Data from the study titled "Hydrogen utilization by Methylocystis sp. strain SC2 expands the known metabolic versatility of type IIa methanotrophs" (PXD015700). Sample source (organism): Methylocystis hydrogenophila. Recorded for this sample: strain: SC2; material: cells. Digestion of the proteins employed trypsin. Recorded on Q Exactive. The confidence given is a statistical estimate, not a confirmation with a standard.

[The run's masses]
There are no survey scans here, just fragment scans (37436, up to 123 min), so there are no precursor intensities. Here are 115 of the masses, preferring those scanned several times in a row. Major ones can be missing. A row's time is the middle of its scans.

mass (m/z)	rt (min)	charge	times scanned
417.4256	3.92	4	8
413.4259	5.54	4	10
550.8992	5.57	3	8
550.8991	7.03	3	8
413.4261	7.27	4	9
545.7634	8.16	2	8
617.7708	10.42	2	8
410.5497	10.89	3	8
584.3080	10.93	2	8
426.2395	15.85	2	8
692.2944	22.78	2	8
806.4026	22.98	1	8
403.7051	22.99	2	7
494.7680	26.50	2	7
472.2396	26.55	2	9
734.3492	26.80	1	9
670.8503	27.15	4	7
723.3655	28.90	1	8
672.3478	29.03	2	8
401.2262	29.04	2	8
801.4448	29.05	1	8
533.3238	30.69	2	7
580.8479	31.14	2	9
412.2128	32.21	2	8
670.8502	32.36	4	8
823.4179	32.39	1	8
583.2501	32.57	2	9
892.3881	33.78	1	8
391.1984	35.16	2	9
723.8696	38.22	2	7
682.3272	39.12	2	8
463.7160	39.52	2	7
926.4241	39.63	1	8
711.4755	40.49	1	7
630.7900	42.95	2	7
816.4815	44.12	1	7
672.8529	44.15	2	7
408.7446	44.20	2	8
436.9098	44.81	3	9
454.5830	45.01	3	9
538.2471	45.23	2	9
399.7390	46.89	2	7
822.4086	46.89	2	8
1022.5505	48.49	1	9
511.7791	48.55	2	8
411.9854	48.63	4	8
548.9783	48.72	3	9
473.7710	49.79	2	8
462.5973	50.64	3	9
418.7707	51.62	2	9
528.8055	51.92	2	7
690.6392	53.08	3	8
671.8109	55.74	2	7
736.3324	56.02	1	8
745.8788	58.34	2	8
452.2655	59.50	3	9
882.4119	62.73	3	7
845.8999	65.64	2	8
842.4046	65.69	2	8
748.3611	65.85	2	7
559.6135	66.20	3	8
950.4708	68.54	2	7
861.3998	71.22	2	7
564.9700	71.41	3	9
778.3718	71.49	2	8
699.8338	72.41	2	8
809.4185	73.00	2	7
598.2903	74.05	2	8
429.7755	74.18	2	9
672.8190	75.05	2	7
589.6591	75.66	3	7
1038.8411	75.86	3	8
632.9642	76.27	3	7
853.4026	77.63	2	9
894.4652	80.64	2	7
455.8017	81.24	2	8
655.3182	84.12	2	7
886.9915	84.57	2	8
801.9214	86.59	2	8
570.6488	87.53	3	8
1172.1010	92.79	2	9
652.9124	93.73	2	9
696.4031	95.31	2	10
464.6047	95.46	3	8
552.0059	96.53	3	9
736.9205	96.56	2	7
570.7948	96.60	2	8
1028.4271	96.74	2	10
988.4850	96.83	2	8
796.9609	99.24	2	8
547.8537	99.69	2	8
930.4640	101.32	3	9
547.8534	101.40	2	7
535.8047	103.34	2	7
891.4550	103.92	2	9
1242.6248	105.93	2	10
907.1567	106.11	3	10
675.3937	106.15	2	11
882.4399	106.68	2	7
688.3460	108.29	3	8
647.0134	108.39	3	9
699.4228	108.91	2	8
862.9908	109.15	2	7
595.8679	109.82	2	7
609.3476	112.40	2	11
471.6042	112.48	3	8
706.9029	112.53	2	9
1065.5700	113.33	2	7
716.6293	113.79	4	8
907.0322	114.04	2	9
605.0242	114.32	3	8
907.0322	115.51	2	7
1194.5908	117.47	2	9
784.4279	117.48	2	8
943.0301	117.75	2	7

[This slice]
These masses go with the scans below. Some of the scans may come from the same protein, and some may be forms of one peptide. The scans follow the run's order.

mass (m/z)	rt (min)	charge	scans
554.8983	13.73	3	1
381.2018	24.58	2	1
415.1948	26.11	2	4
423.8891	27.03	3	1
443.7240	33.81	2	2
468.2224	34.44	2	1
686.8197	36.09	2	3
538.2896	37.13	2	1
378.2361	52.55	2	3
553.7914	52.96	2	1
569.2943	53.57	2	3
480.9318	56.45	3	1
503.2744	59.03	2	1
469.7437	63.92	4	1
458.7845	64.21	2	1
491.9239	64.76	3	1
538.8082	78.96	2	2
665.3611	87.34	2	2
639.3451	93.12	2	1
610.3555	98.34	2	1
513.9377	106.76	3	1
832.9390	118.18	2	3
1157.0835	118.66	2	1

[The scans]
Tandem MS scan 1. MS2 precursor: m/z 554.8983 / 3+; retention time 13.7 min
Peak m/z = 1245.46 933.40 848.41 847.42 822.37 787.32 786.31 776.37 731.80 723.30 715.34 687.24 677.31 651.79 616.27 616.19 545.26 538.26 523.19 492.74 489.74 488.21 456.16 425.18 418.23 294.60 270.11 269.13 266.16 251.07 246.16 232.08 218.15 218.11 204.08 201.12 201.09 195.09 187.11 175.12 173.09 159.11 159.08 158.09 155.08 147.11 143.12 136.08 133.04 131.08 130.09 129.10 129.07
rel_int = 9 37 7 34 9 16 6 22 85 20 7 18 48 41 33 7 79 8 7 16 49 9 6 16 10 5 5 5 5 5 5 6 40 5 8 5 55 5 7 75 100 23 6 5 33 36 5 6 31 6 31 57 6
Peak labels: 147.11: y1 +K, 218.15: y2 +A, 418.23: y4 +AE, 677.31: y7 +GSD, 776.37: y8 +V, 847.42: y9 +A, 492.74: y10 2+ +H, 616.27: y12 2+ +SC(+57.02), 651.79: y13 2+ +A, 731.80: y14 2+ +C(+57.02), 488.21: y14 3+, 201.09: b2 +AE, 1245.46: b12, 129.10: y1-H2O, 130.09: y1-NH3, 201.12: y2-NH3, 723.30: y14-NH3 2+, 787.32: y15-H2O 2+, 173.09: a2, 131.08: int(AS-CO), 159.08: int(AS), 204.08: int(C(+57.02)A-CO), 232.08: int(C(+57.02)A), 133.04: immonium C(cam)
Peptide: AEC(+57.02)ASC(+57.02)HAVGSDAEAK
Certainty: 99%

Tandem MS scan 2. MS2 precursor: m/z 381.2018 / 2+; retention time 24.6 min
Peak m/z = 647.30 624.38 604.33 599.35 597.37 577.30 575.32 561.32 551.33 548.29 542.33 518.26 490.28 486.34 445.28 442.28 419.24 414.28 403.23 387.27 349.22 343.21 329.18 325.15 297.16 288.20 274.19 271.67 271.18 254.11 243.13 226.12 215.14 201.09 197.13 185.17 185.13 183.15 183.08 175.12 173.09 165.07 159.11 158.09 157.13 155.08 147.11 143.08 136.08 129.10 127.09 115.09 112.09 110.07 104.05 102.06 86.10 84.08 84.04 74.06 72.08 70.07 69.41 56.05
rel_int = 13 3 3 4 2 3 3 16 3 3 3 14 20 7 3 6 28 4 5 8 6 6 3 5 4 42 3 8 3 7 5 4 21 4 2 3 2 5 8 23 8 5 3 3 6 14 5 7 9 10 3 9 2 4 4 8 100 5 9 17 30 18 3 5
Peak labels: 175.12: y1 +R, 288.20: y2 +I, 419.24: y3 +M, 490.28: y4 +A, 561.32: y5 +A, 201.09: b2 +EA, 158.09: y1-NH3, 271.18: y2-NH3, 183.08: b2-H2O, 254.11: b3-H2O, 325.15: b4-H2O, 102.06: a1, 173.09: a2, 115.09: int(AA-CO), 143.08: int(AA), 84.04: immonium E-H2O, 86.10: immonium L/I, 104.05: immonium M, 112.09: immonium R-NH3
Peptide: EAAAMIR
Certainty: 98%

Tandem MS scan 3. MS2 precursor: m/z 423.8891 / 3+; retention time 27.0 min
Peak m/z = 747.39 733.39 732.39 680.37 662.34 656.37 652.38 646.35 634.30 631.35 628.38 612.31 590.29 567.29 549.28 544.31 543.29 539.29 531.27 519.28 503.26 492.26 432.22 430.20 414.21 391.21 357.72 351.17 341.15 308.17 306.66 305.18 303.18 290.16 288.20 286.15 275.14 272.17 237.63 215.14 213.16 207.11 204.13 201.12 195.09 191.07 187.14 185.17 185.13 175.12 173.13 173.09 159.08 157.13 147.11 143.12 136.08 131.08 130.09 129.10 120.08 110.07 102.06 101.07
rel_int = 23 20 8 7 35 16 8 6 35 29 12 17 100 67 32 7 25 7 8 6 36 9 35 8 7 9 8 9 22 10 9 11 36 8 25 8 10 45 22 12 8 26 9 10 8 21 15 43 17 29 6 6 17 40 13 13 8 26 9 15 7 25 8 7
Peak labels: 175.12: y1 +R, 303.18: y2 +Q, 432.22: y3 +E, 503.26: y4 +A, 590.29: y5 +S, 195.09: b2 +HG, 308.17: b3 +L, 567.29: b6 +TTG, 680.37: b7 +I, 286.15: y2-NH3, 414.21: y3-H2O, 290.16: b3-H2O, 391.21: b4-H2O, 492.26: b5-H2O, 549.28: b6-H2O, 275.14: b6-H2O 2+, 539.29: a6, 652.38: a7, 101.07: immonium Q, 102.06: immonium E, 110.07: immonium H
Peptide: HGLTTGISAEQR
Certainty: 99%

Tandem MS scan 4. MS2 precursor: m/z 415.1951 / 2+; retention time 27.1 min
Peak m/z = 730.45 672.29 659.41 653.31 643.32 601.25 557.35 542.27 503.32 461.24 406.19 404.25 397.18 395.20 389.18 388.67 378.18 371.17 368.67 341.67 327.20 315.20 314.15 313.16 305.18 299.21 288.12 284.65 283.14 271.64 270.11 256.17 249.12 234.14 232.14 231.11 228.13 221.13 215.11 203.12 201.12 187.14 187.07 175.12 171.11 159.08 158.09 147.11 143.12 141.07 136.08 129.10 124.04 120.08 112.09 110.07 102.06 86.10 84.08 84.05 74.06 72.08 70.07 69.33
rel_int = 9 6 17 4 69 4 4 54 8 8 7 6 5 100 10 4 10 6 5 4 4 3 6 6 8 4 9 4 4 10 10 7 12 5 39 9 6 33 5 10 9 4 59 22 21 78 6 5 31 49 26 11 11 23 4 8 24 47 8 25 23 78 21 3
Peak labels: 175.12: y1 +R, 232.14: y2 +G, 395.20: y3 +Y, 542.27: y4 +F, 271.64: y4 2+, 643.32: y5 +T, 187.07: b2 +GE, 288.12: b3 +T, 158.09: y1-NH3, 215.11: y2-NH3, 378.18: y3-NH3, 313.16: y5-H2O 2+, 270.11: b3-H2O, 159.08: a2, 406.19: parent-H2O 2+, 221.13: int(TF-CO), 231.11: int(TF-H2O), 249.12: int(TF), 74.06: immonium T, 84.05: immonium E-H2O, 102.06: immonium E, 112.09: immonium R-NH3, 120.08: immonium F, 136.08: immonium Y
Peptide: GETFYGR
Certainty: 98%

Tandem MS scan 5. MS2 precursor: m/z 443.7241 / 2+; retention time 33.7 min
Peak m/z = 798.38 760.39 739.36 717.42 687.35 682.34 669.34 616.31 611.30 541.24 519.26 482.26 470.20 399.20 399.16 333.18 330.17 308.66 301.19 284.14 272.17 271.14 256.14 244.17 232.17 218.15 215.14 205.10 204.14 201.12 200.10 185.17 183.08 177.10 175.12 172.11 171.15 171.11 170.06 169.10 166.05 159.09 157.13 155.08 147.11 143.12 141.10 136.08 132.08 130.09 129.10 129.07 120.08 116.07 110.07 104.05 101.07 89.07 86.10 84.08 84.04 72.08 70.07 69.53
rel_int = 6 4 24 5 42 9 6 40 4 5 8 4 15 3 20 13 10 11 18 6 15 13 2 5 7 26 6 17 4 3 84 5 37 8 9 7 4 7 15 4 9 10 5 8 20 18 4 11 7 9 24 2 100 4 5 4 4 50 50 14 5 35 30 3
Peak labels: 147.11: y1 +K, 218.15: y2 +A, 333.18: y3 +D, 519.26: y4 +W, 616.31: y5 +P, 308.66: y5 2+, 687.35: y6 +A, 200.10: b2 +AQ, 271.14: b3 +A, 129.10: y1-H2O, 130.09: y1-NH3, 201.12: y2-NH3, 669.34: y6-H2O, 798.38: y7-NH3, 399.20: y7-H2O 2+, 183.08: b2-NH3, 172.11: a2, 470.20: int(APWD), 70.07: immonium P, 84.04: immonium Q-NH3, 84.08: immonium K-NH3, 101.07: immonium Q, 159.09: immonium W
Peptide: AQAPWDAK
Certainty: 99%

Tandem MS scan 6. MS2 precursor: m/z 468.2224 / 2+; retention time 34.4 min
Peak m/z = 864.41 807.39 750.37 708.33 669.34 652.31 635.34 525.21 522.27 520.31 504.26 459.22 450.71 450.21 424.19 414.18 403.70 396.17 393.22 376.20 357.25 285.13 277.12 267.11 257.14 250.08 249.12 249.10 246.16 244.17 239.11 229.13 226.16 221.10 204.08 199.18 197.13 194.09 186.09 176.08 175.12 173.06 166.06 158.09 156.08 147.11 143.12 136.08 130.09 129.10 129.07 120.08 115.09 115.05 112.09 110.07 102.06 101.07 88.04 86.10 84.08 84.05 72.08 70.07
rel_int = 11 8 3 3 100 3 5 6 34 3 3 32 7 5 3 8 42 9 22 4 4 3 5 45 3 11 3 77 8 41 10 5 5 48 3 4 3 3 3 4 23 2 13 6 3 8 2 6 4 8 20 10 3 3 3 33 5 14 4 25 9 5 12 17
Peak labels: 175.12: y1 +R, 246.16: y2 +A, 393.22: y3 +F, 522.27: y4 +E, 669.34: y5 +F, 403.70: y6 2+ +H, 267.11: b2 +EH, 414.18: b3 +F, 158.09: y1-NH3, 229.13: y2-NH3, 376.20: y3-NH3, 504.26: y4-H2O, 652.31: y5-NH3, 249.10: b2-H2O, 396.17: b3-H2O, 525.21: b4-H2O, 102.06: a1, 239.11: a2, 459.22: parent-H2O 2+, 257.14: int(HF-CO), 277.12: int(FE), 285.13: int(HF), 424.19: int(FEF), 84.05: immonium E-H2O, 110.07: immonium H, 112.09: immonium R-NH3, 120.08: immonium F
Peptide: EHFEFAR
Certainty: 99%

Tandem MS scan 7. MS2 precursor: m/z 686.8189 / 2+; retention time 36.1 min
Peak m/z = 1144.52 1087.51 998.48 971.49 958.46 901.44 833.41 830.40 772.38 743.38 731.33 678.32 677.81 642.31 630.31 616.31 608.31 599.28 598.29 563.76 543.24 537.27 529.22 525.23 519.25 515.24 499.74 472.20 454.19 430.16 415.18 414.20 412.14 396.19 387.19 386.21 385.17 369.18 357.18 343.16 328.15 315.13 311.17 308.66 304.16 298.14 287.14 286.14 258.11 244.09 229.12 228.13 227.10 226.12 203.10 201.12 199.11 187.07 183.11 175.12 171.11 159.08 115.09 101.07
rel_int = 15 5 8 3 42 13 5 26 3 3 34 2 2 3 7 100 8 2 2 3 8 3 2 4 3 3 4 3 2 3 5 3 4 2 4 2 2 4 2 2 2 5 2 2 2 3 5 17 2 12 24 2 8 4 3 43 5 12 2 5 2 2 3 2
Peak labels: 175.12: y1 +R, 304.16: y2 +E, 901.44: y8, 958.46: y9 +G, 1087.51: y10 +E, 1144.52: y11 +G, 229.12: b2 +DL, 286.14: b3 +G, 415.18: b4 +E, 472.20: b5 +G, 287.14: y2-NH3, 563.76: y11-H2O 2+, 454.19: b5-H2O, 201.12: a2, 387.19: a4, 677.81: parent-H2O 2+, 244.09: int(GEG), 357.18: int(LGEG), 101.07: immonium Q, 678.32: parent-H2O 2+ iso1
Peptide: DLGEGSVDPAQER
Certainty: 99%

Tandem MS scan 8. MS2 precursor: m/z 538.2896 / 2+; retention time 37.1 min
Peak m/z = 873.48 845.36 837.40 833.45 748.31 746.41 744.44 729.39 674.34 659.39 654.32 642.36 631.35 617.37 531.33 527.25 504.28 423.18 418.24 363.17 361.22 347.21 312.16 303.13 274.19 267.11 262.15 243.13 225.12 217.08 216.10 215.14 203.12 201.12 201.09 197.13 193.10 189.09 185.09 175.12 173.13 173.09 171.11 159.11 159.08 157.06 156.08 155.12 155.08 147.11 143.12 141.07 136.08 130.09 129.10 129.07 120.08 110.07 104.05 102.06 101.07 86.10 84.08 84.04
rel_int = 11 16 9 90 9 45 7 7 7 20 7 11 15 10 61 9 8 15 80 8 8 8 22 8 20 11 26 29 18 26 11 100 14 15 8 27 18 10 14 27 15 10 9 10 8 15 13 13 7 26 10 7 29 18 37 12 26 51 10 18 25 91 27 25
Peak labels: 175.12: y1 +R, 262.15: y2 +S, 361.22: y3 +V, 418.24: y4 +G, 531.33: y5 +L, 659.39: y6 +Q, 746.41: y7 +S, 833.45: y8 +S, 243.13: b2 +EL, 642.36: y6-NH3, 729.39: y7-NH3, 225.12: b2-H2O, 312.16: b3-H2O, 527.25: b5-H2O, 102.06: a1, 215.14: a2, 143.12: int(LG-CO), 171.11: int(LG), 173.13: int(LS-CO), 201.12: int(LS), 216.10: int(SQ), 303.13: int(SSQ), 84.04: immonium E-H2O, 86.10: immonium L/I, 101.07: immonium Q
Peptide: ELSSQLGVSR
Certainty: 99%

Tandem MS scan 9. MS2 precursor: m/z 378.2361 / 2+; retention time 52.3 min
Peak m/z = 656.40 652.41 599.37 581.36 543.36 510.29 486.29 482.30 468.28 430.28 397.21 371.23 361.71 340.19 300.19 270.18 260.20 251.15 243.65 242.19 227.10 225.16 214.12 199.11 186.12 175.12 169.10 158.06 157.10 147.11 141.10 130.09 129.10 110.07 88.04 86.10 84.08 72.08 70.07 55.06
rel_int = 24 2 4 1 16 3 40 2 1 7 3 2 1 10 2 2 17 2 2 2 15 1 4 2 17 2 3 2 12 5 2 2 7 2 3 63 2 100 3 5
Peak labels: 147.11: y1 +K, 260.20: y2 +I, 486.29: y4 +PE, 243.65: y4 2+, 599.37: y5 +L, 300.19: y5 2+, 656.40: y6 +G, 157.10: b2 +VG, 270.18: b3 +L, 130.09: y1-NH3, 371.23: y3-H2O, 468.28: y4-H2O, 581.36: y5-H2O, 129.10: a2, 242.19: a3, 199.11: int(PE-CO), 227.10: int(PE), 340.19: int(LPE), 397.21: int(GLPE), 70.07: immonium P, 72.08: immonium V, 84.08: immonium K-NH3, 86.10: immonium L/I
Peptide: VGLPEIK
Certainty: 98%

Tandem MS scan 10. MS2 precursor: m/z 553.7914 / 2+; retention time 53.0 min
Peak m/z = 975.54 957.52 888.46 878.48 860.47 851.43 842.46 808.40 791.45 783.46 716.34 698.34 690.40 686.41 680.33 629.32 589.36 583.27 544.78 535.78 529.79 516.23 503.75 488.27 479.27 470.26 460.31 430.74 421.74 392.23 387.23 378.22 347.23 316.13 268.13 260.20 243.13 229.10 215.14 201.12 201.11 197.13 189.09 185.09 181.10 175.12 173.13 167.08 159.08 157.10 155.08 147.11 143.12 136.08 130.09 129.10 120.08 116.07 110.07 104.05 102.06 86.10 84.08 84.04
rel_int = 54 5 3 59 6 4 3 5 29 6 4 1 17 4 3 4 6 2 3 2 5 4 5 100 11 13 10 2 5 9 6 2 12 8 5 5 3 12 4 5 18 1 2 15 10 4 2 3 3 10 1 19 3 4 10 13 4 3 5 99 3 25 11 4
Peak labels: 147.11: y1 +K, 260.20: y2 +L, 347.23: y3 +S, 460.31: y4 +L, 589.36: y5 +E, 690.40: y6 +T, 791.45: y7 +T, 878.48: y8 +S, 975.54: y9 +P, 488.27: y9 2+, 229.10: b2 +MP, 316.13: b3 +S, 129.10: y1-H2O, 130.09: y1-NH3, 387.23: y7-H2O 2+, 860.47: y8-H2O, 430.74: y8-H2O 2+, 957.52: y9-H2O, 479.27: y9-H2O 2+, 201.11: a2, 544.78: parent-H2O 2+, 157.10: int(PS-CO), 167.08: int(PS-H2O), 173.13: int(LS-CO), 185.09: int(PS), 189.09: int(ST), 201.12: int(LS), 215.14: int(EL-CO), 243.13: int(EL), 516.23: int(PSTTE), 629.32: int(PSTTEL), 84.04: immonium E-H2O, 84.08: immonium K-NH3, 86.10: immonium L/I, 102.06: immonium E, 104.05: immonium M
Peptide: MPSTTELSLK
Certainty: 99%

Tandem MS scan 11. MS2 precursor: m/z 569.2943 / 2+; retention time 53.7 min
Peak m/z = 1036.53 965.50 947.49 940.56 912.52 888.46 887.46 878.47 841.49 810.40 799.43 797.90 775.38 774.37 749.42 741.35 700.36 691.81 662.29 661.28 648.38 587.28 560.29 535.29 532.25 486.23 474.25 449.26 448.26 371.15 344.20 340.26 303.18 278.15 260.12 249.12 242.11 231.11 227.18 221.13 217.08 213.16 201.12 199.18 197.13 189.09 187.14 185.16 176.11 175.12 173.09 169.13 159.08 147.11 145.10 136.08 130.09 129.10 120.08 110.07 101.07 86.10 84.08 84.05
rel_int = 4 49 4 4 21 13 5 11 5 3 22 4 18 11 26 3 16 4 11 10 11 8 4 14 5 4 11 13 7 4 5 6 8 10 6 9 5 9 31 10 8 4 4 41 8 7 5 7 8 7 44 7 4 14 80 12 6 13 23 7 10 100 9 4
Peak labels: none
Peptide: no confident match

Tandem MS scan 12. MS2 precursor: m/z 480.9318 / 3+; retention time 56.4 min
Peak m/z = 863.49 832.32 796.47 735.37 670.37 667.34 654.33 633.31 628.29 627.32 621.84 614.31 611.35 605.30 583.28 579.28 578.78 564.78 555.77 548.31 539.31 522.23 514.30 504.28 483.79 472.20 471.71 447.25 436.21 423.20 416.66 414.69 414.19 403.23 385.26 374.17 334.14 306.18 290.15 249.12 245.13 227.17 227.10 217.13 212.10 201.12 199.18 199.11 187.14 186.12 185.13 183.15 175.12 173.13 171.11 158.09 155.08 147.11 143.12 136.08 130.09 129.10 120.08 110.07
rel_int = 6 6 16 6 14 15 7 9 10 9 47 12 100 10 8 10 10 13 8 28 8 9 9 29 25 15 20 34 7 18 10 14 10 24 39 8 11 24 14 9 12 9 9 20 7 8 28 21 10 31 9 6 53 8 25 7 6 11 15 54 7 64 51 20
Peak labels: 175.12: y1 +R, 385.26: y3 +PL, 514.30: y4 +E, 611.35: y5 +P, 306.18: y5 2+, 796.47: y7 +GK, 483.79: y9 2+ +GL, 548.31: y10 2+ +E, 621.84: y11 2+ +F, 670.37: y12 2+ +P, 447.25: y12 3+, 199.11: b2 +TP, 158.09: y1-NH3, 627.32: b6-H2O, 171.11: a2, 186.12: int(GK), 217.13: int(PF-CO), 227.10: int(PE), 245.13: int(PF), 334.14: int(FEG), 374.17: int(PFE), 120.08: immonium F
Peptide: TPFEGLGKPEPLR
Certainty: 99%

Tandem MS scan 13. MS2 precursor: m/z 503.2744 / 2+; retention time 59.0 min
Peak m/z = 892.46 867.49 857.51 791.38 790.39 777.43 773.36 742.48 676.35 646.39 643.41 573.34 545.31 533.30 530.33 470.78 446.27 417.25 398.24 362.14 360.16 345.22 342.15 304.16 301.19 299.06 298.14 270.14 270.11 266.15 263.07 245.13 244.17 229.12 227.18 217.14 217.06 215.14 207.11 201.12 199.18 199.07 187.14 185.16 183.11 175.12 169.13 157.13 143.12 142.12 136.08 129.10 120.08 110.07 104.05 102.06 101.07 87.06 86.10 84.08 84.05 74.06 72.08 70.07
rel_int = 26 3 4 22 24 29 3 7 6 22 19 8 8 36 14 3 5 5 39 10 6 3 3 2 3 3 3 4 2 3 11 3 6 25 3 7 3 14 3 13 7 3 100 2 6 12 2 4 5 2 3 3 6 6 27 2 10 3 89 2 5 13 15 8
Peak labels: 175.12: y1 +R, 345.22: y3 +GI, 446.27: y4 +T, 533.30: y5 +S, 646.39: y6 +L, 777.43: y7 +M, 892.46: y8 +D, 229.12: b2 +ID, 360.16: b3 +M, 342.15: b3-H2O, 201.12: a2, 74.06: immonium T, 86.10: immonium L/I, 104.05: immonium M
Peptide: IDMLSTGIR
Certainty: 99%
Likely also present: M(+15.99)DVILLER/2 at m/z 502.78, with 263.07: b2, 304.16: y2, 362.14: b3, 417.25: y3, 530.33: y4, 643.41: y5, 742.48: y6, 857.51: y7

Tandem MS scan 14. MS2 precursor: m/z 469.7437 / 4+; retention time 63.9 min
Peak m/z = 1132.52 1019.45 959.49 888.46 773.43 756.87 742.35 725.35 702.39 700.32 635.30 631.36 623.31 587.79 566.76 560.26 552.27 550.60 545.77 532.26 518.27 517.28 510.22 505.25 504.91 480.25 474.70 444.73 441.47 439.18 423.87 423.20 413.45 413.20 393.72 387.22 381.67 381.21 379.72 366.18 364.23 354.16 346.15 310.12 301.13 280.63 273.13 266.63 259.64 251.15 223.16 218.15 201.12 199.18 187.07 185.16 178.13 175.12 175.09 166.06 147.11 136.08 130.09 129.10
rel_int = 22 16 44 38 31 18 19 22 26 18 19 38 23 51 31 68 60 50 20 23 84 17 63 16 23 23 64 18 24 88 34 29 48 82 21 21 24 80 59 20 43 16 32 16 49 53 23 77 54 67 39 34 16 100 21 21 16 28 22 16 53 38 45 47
Peak labels: 147.11: y1 +K, 218.15: y2 +A, 381.21: y3 +Y, 518.27: y4 +H, 259.64: y4 2+, 631.36: y5 +L, 702.39: y6 +A, 773.43: y7 +A, 387.22: y7 2+, 888.46: y8 +D, 444.73: y8 2+, 959.49: y9 +A, 480.25: y9 2+, 545.77: y10 2+ +M, 700.32: y13 2+ +DGH, 756.87: y14 2+ +L, 504.91: y14 3+, 550.60: y15 3+ +H, 413.20: y15 4+, 441.47: y16 4+ +L, 364.23: b3 +LLH, 393.72: b7 2+, 552.27: b10 2+ +MAD, 587.79: b11 2+ +A, 623.31: b12 2+ +A, 129.10: y1-H2O, 130.09: y1-NH3, 201.12: y2-NH3, 199.18: a2, 187.07: int(AD), 223.16: int(LH-CO), 251.15: int(LH), 273.13: int(HY-CO), 301.13: int(HY), 310.12: int(DGH), 366.18: int(HLD), 423.20: int(HLDG), 136.08: immonium Y, 413.45: y15 4+ iso1
Peptide: LLHLDGHMADAALHYAK
Certainty: 50%
Alternative assignments: LLHIDGHMADAALHYAK [50%]
These differ only by I and L, which have the same mass.

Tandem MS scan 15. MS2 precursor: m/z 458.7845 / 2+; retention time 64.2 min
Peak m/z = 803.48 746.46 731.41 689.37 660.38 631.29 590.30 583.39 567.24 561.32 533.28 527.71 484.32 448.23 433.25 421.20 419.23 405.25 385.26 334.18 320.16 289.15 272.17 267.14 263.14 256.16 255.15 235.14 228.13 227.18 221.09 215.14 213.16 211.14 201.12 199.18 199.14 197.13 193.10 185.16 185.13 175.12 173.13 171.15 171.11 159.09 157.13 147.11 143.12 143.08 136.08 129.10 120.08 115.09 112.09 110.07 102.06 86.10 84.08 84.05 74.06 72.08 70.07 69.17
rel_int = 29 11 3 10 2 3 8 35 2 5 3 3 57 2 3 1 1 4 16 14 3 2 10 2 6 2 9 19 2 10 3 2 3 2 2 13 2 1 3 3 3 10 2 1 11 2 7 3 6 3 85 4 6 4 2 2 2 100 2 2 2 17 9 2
Peak labels: 175.12: y1 +R, 272.17: y2 +P, 385.26: y3 +L, 484.32: y4 +V, 583.39: y5 +V, 746.46: y6 +Y, 803.48: y7 +G, 171.11: b2 +LG, 334.18: b3 +Y, 433.25: b4 +V, 255.15: y2-NH3, 143.12: a2, 405.25: a4, 171.15: int(VV-CO), 185.16: int(VL-CO), 193.10: int(GY-CO), 199.14: int(VV), 211.14: int(LP), 213.16: int(VL), 221.09: int(GY), 235.14: int(YV-CO), 263.14: int(YV), 320.16: int(GYV), 419.23: int(GYVV), 70.07: immonium P, 72.08: immonium V, 86.10: immonium L/I, 112.09: immonium R-NH3, 136.08: immonium Y
Peptide: LGYVVLPR
Certainty: 99%

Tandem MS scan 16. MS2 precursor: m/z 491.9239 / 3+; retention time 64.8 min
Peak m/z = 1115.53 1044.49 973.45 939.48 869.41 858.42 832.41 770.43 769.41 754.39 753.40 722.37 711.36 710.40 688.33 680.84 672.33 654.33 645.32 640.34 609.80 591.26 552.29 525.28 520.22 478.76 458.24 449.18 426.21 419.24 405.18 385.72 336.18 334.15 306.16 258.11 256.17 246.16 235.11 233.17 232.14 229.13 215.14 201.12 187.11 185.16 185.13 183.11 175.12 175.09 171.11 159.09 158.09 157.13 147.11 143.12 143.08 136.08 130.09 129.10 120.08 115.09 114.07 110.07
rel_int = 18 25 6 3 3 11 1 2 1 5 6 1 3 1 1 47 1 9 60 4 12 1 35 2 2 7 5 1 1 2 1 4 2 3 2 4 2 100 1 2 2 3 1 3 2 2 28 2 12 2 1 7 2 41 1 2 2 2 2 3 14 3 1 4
Peak labels: 175.12: y1 +R, 246.16: y2 +A, 458.24: y4 +PD, 336.18: y6 2+ +GR, 770.43: y7 +V, 385.72: y7 2+, 478.76: y8 2+ +W, 552.29: y9 2+ +F, 609.80: y10 2+ +D, 645.32: y11 2+ +A, 680.84: y12 2+ +A, 185.13: b2 +LA, 256.17: b3 +A, 158.09: y1-NH3, 229.13: y2-NH3, 654.33: y6-NH3, 753.40: y7-NH3, 939.48: y8-NH3, 672.33: y12-NH3 2+, 157.13: a2, 115.09: int(AA-CO), 143.08: int(AA), 258.11: int(AAD), 405.18: int(AADF), 426.21: int(GRPD), 520.22: int(ADFW), 120.08: immonium F, 159.09: immonium W
Peptide: LAADFWVGRPDAR
Certainty: 99%

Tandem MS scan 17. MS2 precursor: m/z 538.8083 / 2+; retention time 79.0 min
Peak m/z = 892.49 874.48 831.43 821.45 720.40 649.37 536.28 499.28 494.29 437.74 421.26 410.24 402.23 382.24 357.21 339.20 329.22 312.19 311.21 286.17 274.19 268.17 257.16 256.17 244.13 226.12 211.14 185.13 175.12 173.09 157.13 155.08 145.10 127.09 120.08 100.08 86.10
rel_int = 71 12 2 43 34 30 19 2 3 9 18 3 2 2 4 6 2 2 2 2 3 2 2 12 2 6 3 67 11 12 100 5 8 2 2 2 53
Peak labels: 175.12: y1 +R, 274.19: y2 +V, 421.26: y3 +F, 536.28: y4 +D, 649.37: y5 +L, 720.40: y6 +A, 821.45: y7 +T, 892.49: y8 +A, 185.13: b2 +AL, 256.17: b3 +A, 357.21: b4 +T, 257.16: y2-NH3, 402.23: y7-H2O 2+, 874.48: y8-H2O, 437.74: y8-H2O 2+, 494.29: y9-H2O 2+, 339.20: b4-H2O, 410.24: b5-H2O, 157.13: a2, 329.22: a4, 145.10: int(AT-CO), 155.08: int(AT-H2O), 173.09: int(AT), 226.12: int(ATA-H2O), 244.13: int(ATA), 268.17: int(LAT-H2O), 286.17: int(LAT), 86.10: immonium L/I, 120.08: immonium F
Peptide: ALATALDFVR
Certainty: 99%

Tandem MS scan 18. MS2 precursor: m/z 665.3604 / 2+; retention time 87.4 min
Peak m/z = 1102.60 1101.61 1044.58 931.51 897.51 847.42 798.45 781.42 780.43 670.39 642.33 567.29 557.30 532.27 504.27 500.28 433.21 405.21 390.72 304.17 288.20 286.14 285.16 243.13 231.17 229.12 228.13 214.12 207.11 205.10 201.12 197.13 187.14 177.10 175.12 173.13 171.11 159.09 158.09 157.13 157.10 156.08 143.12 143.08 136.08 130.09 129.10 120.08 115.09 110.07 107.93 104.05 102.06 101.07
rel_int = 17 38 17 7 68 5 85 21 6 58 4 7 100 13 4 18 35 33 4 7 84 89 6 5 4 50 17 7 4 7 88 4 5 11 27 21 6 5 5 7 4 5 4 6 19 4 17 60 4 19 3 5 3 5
Peak labels: 175.12: y1 +R, 288.20: y2 +I, 500.28: y4 +PD, 557.30: y5 +G, 670.39: y6 +I, 798.45: y7 +Q, 897.51: y8 +V, 1044.58: y9 +F, 1101.61: y10 +G, 229.12: b2 +DI, 286.14: b3 +G, 433.21: b4 +F, 532.27: b5 +V, 158.09: y1-NH3, 780.43: y7-H2O, 781.42: y7-NH3, 390.72: y7-H2O 2+, 642.33: b6-H2O, 201.12: a2, 405.21: a4, 143.12: int(IG-CO), 171.11: int(IG), 177.10: int(GF-CO), 205.10: int(GF), 228.13: int(VQ), 304.17: int(GFV), 101.07: immonium Q, 120.08: immonium F
Peptide: DIGFVQIGPDIR
Certainty: 99%

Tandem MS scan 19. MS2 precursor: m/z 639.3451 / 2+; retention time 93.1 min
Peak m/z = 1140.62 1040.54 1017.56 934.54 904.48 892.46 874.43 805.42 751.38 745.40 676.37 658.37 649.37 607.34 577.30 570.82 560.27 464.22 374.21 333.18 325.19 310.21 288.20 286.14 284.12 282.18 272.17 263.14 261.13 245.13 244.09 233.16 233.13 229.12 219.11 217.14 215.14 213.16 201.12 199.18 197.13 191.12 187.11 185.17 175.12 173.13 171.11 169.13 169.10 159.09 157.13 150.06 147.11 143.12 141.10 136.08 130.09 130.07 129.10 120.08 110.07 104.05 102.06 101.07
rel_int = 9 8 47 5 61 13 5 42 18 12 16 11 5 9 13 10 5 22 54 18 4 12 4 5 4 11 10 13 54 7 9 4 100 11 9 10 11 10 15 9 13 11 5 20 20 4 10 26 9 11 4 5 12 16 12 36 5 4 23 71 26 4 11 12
Peak labels: 147.11: y1 +K, 333.18: y3 +GE, 464.22: y4 +M, 577.30: y5 +I, 676.37: y6 +V, 805.42: y7 +E, 904.48: y8 +V, 1017.56: y9 +L, 261.13: b2 +M(+15.99)L, 374.21: b3 +L, 129.10: y1-H2O, 130.09: y1-NH3, 560.27: y5-NH3, 197.13: b2-CH4SO, 310.21: b3-CH4SO, 233.13: a2, 607.34: parent-CH4SO 2+, 185.17: int(LV-CO), 201.12: int(VE-CO), 213.16: int(LV), 229.12: int(VE), 102.06: immonium E, 104.05: immonium M
Peptide: M(+15.99)LLVEVIMGEK
Certainty: 99%

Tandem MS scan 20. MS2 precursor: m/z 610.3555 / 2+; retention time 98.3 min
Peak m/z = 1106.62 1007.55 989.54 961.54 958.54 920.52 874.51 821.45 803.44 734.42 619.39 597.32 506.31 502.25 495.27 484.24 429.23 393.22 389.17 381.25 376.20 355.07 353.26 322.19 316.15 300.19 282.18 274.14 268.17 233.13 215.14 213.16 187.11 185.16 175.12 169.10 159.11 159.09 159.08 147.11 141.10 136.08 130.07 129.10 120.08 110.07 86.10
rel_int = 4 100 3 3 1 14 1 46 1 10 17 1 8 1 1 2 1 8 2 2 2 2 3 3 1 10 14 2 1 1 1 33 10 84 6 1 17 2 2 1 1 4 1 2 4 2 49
Peak labels: 175.12: y1 +R, 322.19: y2 +F, 393.22: y3 +A, 506.31: y4 +I, 619.39: y5 +L, 734.42: y6 +D, 821.45: y7 +S, 920.52: y8 +V, 1007.55: y9 +S, 1106.62: y10 +V, 213.16: b2 +LV, 300.19: b3 +S, 376.20: y3-NH3, 803.44: y7-H2O, 989.54: y9-H2O, 495.27: y9-H2O 2+, 282.18: b3-H2O, 381.25: b4-H2O, 185.16: a2, 159.11: int(VS-CO), 169.10: int(VS-H2O), 187.11: int(VS), 274.14: int(SVS), 316.15: int(SDL), 389.17: int(SVSD), 429.23: int(SDLI), 86.10: immonium L/I, 120.08: immonium F
Peptide: LVSVSDLIAFR
Certainty: 99%

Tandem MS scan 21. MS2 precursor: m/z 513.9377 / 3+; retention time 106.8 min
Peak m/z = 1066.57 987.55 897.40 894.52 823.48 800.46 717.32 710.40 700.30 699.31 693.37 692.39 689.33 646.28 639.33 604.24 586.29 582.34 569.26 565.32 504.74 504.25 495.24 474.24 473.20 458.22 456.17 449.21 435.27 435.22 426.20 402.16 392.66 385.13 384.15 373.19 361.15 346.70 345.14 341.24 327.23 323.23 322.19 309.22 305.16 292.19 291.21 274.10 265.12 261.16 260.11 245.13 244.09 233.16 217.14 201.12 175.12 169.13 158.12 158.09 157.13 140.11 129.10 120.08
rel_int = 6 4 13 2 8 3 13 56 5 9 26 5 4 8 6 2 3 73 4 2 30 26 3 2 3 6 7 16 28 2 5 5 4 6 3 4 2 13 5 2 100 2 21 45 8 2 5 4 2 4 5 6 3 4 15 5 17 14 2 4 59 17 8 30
Peak labels: 175.12: y1 +R, 322.19: y2 +F, 435.27: y3 +L, 582.34: y4 +F, 710.40: y5 +Q, 823.48: y6 +L, 894.52: y7 +A, 1066.57: y9 +GD, 245.13: b2 +IM, 373.19: b3 +Q, 474.24: b4 +T, 646.28: b6 +GD, 717.32: b7 +A, 158.09: y1-NH3, 305.16: y2-NH3, 565.32: y4-NH3, 693.37: y5-NH3, 639.33: y11-H2O 2+, 699.31: b7-H2O, 700.30: b7-NH3, 217.14: a2, 689.33: a7, 233.16: int(FL-CO), 244.09: int(GDA), 260.11: int(MQ), 261.16: int(FL), 274.10: int(TGD), 345.14: int(TGDA), 361.15: int(MQT), 402.16: int(QTGD), 120.08: immonium F
Peptide: IMQTGDALQFLFR
Certainty: 99%

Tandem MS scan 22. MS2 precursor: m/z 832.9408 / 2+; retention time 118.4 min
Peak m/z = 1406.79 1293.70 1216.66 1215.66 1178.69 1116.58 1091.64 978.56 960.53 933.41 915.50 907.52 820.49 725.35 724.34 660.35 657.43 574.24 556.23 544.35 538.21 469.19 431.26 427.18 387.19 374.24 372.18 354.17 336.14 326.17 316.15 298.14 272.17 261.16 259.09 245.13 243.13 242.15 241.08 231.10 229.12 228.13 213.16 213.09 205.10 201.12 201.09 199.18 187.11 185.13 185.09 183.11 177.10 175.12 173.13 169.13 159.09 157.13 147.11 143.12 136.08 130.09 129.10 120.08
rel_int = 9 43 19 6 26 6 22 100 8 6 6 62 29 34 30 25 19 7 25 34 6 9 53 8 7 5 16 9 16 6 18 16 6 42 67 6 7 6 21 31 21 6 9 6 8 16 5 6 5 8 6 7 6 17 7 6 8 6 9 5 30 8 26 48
Peak labels: 147.11: y1 +K, 261.16: y3 +GG, 374.24: y4 +L, 431.26: y5 +G, 544.35: y6 +L, 657.43: y7 +I, 820.49: y8 +Y, 907.52: y9 +S, 978.56: y10 +A, 1091.64: y11 +L, 1178.69: y12 +S, 1293.70: y13 +D, 1406.79: y14 +I, 259.09: b2 +EE, 372.18: b3 +I, 574.24: b5 +DS, 129.10: y1-H2O, 130.09: y1-NH3, 187.11: y2-NH3, 241.08: b2-H2O, 354.17: b3-H2O, 469.19: b4-H2O, 556.23: b5-H2O, 231.10: a2, 157.13: int(LA-CO), 173.13: int(SL-CO), 183.11: int(SL-H2O), 185.13: int(LA), 201.12: int(SL), 228.13: int(GLG), 229.12: int(ID), 243.13: int(EI), 298.14: int(IDS-H2O), 316.15: int(IDS), 387.19: int(DSLA), 136.08: immonium Y
Peptide: EEIDSLASYILGLGGK
Certainty: 99%

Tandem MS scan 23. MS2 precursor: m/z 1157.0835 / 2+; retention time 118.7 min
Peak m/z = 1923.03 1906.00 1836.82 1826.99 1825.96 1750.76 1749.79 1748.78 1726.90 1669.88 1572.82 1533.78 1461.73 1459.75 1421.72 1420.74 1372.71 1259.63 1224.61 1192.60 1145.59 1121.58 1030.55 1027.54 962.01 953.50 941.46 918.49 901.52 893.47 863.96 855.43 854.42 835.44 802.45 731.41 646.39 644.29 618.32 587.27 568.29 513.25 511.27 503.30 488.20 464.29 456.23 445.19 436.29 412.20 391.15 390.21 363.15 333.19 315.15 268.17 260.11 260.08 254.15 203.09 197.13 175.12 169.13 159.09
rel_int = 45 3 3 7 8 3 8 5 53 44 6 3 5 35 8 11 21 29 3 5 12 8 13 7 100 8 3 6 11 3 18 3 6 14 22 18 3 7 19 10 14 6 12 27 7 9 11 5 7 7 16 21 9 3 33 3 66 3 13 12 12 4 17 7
Peak labels: 333.19: y2 +WK, 390.21: y3 +G, 503.30: y4 +L, 618.32: y5 +D, 731.41: y6 +L, 802.45: y7 +A, 901.52: y8 +V, 1030.55: y9 +E, 1145.59: y10 +D, 1259.63: y11 +N, 1372.71: y12 +L, 1459.75: y13 +S, 1572.82: y14 +L, 1669.88: y15 +P, 835.44: y15 2+, 1726.90: y16 +G, 863.96: y16 2+, 1825.96: y17 +V, 1923.03: y18 +P, 962.01: y18 2+, 1027.54: y19 2+ +M, 203.09: b2 +MA, 260.11: b3 +G, 391.15: b4 +M, 488.20: b5 +P, 587.27: b6 +V, 644.29: b7 +G, 854.42: b9 +PL, 941.46: b10 +S, 855.43: y16-NH3 2+, 1906.00: y18-NH3, 953.50: y18-NH3 2+, 363.15: a4, 169.13: int(PV-CO), 197.13: int(PV), 254.15: int(PVG), 268.17: int(GPL), 464.29: int(PVGPL), 159.09: immonium W
Peptide: MAGMPVGPLSLNDEVALDLGWK
Certainty: 99%

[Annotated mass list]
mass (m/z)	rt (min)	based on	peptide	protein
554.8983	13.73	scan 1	AEC(+57.02)ASC(+57.02)HAVGSDAEAK	Cytochrome c (A0A3G8M939)
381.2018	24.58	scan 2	EAAAMIR	3-hydroxyacyl-CoA dehydrogenase (A0ABX6EJJ7)
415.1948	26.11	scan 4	GETFYGR	3-hydroxyacyl-CoA dehydrogenase (A0ABX6EJJ7)
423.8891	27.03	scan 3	HGLTTGISAEQR	ribB
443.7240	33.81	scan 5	AQAPWDAK	3-hydroxyacyl-CoA dehydrogenase (A0ABX6EJJ7)
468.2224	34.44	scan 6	EHFEFAR	Sugar kinase (A0ABX6EFX5)
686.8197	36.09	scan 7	DLGEGSVDPAQER	3-hydroxyacyl-CoA dehydrogenase (A0ABX6EJJ7)
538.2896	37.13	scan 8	ELSSQLGVSR	PLP-dependent aminotransferase family protein (A0ABX6EFA4)
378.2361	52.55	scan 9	VGLPEIK	3-hydroxyacyl-CoA dehydrogenase (A0ABX6EJJ7)
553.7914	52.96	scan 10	MPSTTELSLK	Cytochrome c (A0A3G8M939)
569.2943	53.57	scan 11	no label	-
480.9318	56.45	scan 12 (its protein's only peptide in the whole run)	TPFEGLGKPEPLR	Putative mRNA interferase YoeB (A0A3G8M7N6) (rests on one peptide)
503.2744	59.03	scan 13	IDMLSTGIR	Cation transporter (A0A9W6GZ77)
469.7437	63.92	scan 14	LLHLDGHMADAALHYAK (I or L uncertain)	Sugar kinase (A0ABX6EFX5)
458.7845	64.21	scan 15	LGYVVLPR	PLP-dependent aminotransferase family protein (A0ABX6EFA4)
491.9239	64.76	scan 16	LAADFWVGRPDAR	PLP-dependent aminotransferase family protein (A0ABX6EFA4)
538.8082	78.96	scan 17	ALATALDFVR	3-hydroxyacyl-CoA dehydrogenase (A0ABX6EJJ7)
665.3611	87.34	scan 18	DIGFVQIGPDIR	Cation transporter (A0A9W6GZ77)
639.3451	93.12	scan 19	M(+15.99)LLVEVIMGEK	3-hydroxyacyl-CoA dehydrogenase (A0ABX6EJJ7)
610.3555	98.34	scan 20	LVSVSDLIAFR	ribB
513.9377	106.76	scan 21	IMQTGDALQFLFR	3-hydroxyacyl-CoA dehydrogenase (A0ABX6EJJ7)
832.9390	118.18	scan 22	EEIDSLASYILGLGGK	Cytochrome c (A0A3G8M939)
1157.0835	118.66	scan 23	MAGMPVGPLSLNDEVALDLGWK	3-hydroxyacyl-CoA dehydrogenase (A0ABX6EJJ7)

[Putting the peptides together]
- Scans 1, 10 and 22: 3 peptides of Cytochrome c (EHO51_13850, A0A3G8M939, Methylocystis rosea). These scans cover residues 32-47, 62-71 and 89-104 of its 104 residues.
- Scans 2, 4, 5, 7, 9, 17, 19, 21 and 23: 9 peptides of 3-hydroxyacyl-CoA dehydrogenase (F7D13_13285, A0ABX6EJJ7, Methylocystis rosea). These scans cover residues 148-154, 170-182, 220-227, 297-303, 472-482, 487-496, 543-564, 572-584 and 721-727 of its 735 residues.
- Scans 3 and 20: 2 peptides of 3,4-dihydroxy-2-butanone 4-phosphate synthase (ribB, A0A3G8M456, Methylocystis rosea). These scans cover residues 92-103 and 188-198 of its 361 residues.
- Scans 6 and 14: 2 peptides of Sugar kinase (F7D13_01285, A0ABX6EFX5, Methylocystis rosea). These scans cover residues 124-140 and 258-264 of its 302 residues.
- Scans 8, 15 and 16: 3 peptides of PLP-dependent aminotransferase family protein (F7D13_03250, A0ABX6EFA4, Methylocystis rosea). These scans cover residues 60-69, 143-155 and 355-362 of its 507 residues.
- Scans 13 and 18: 2 peptides of Cation transporter (LMG27198_48240, A0A9W6GZ77, Methylocystis echinoides). These scans cover residues 261-272 and 670-678 of its 1053 residues.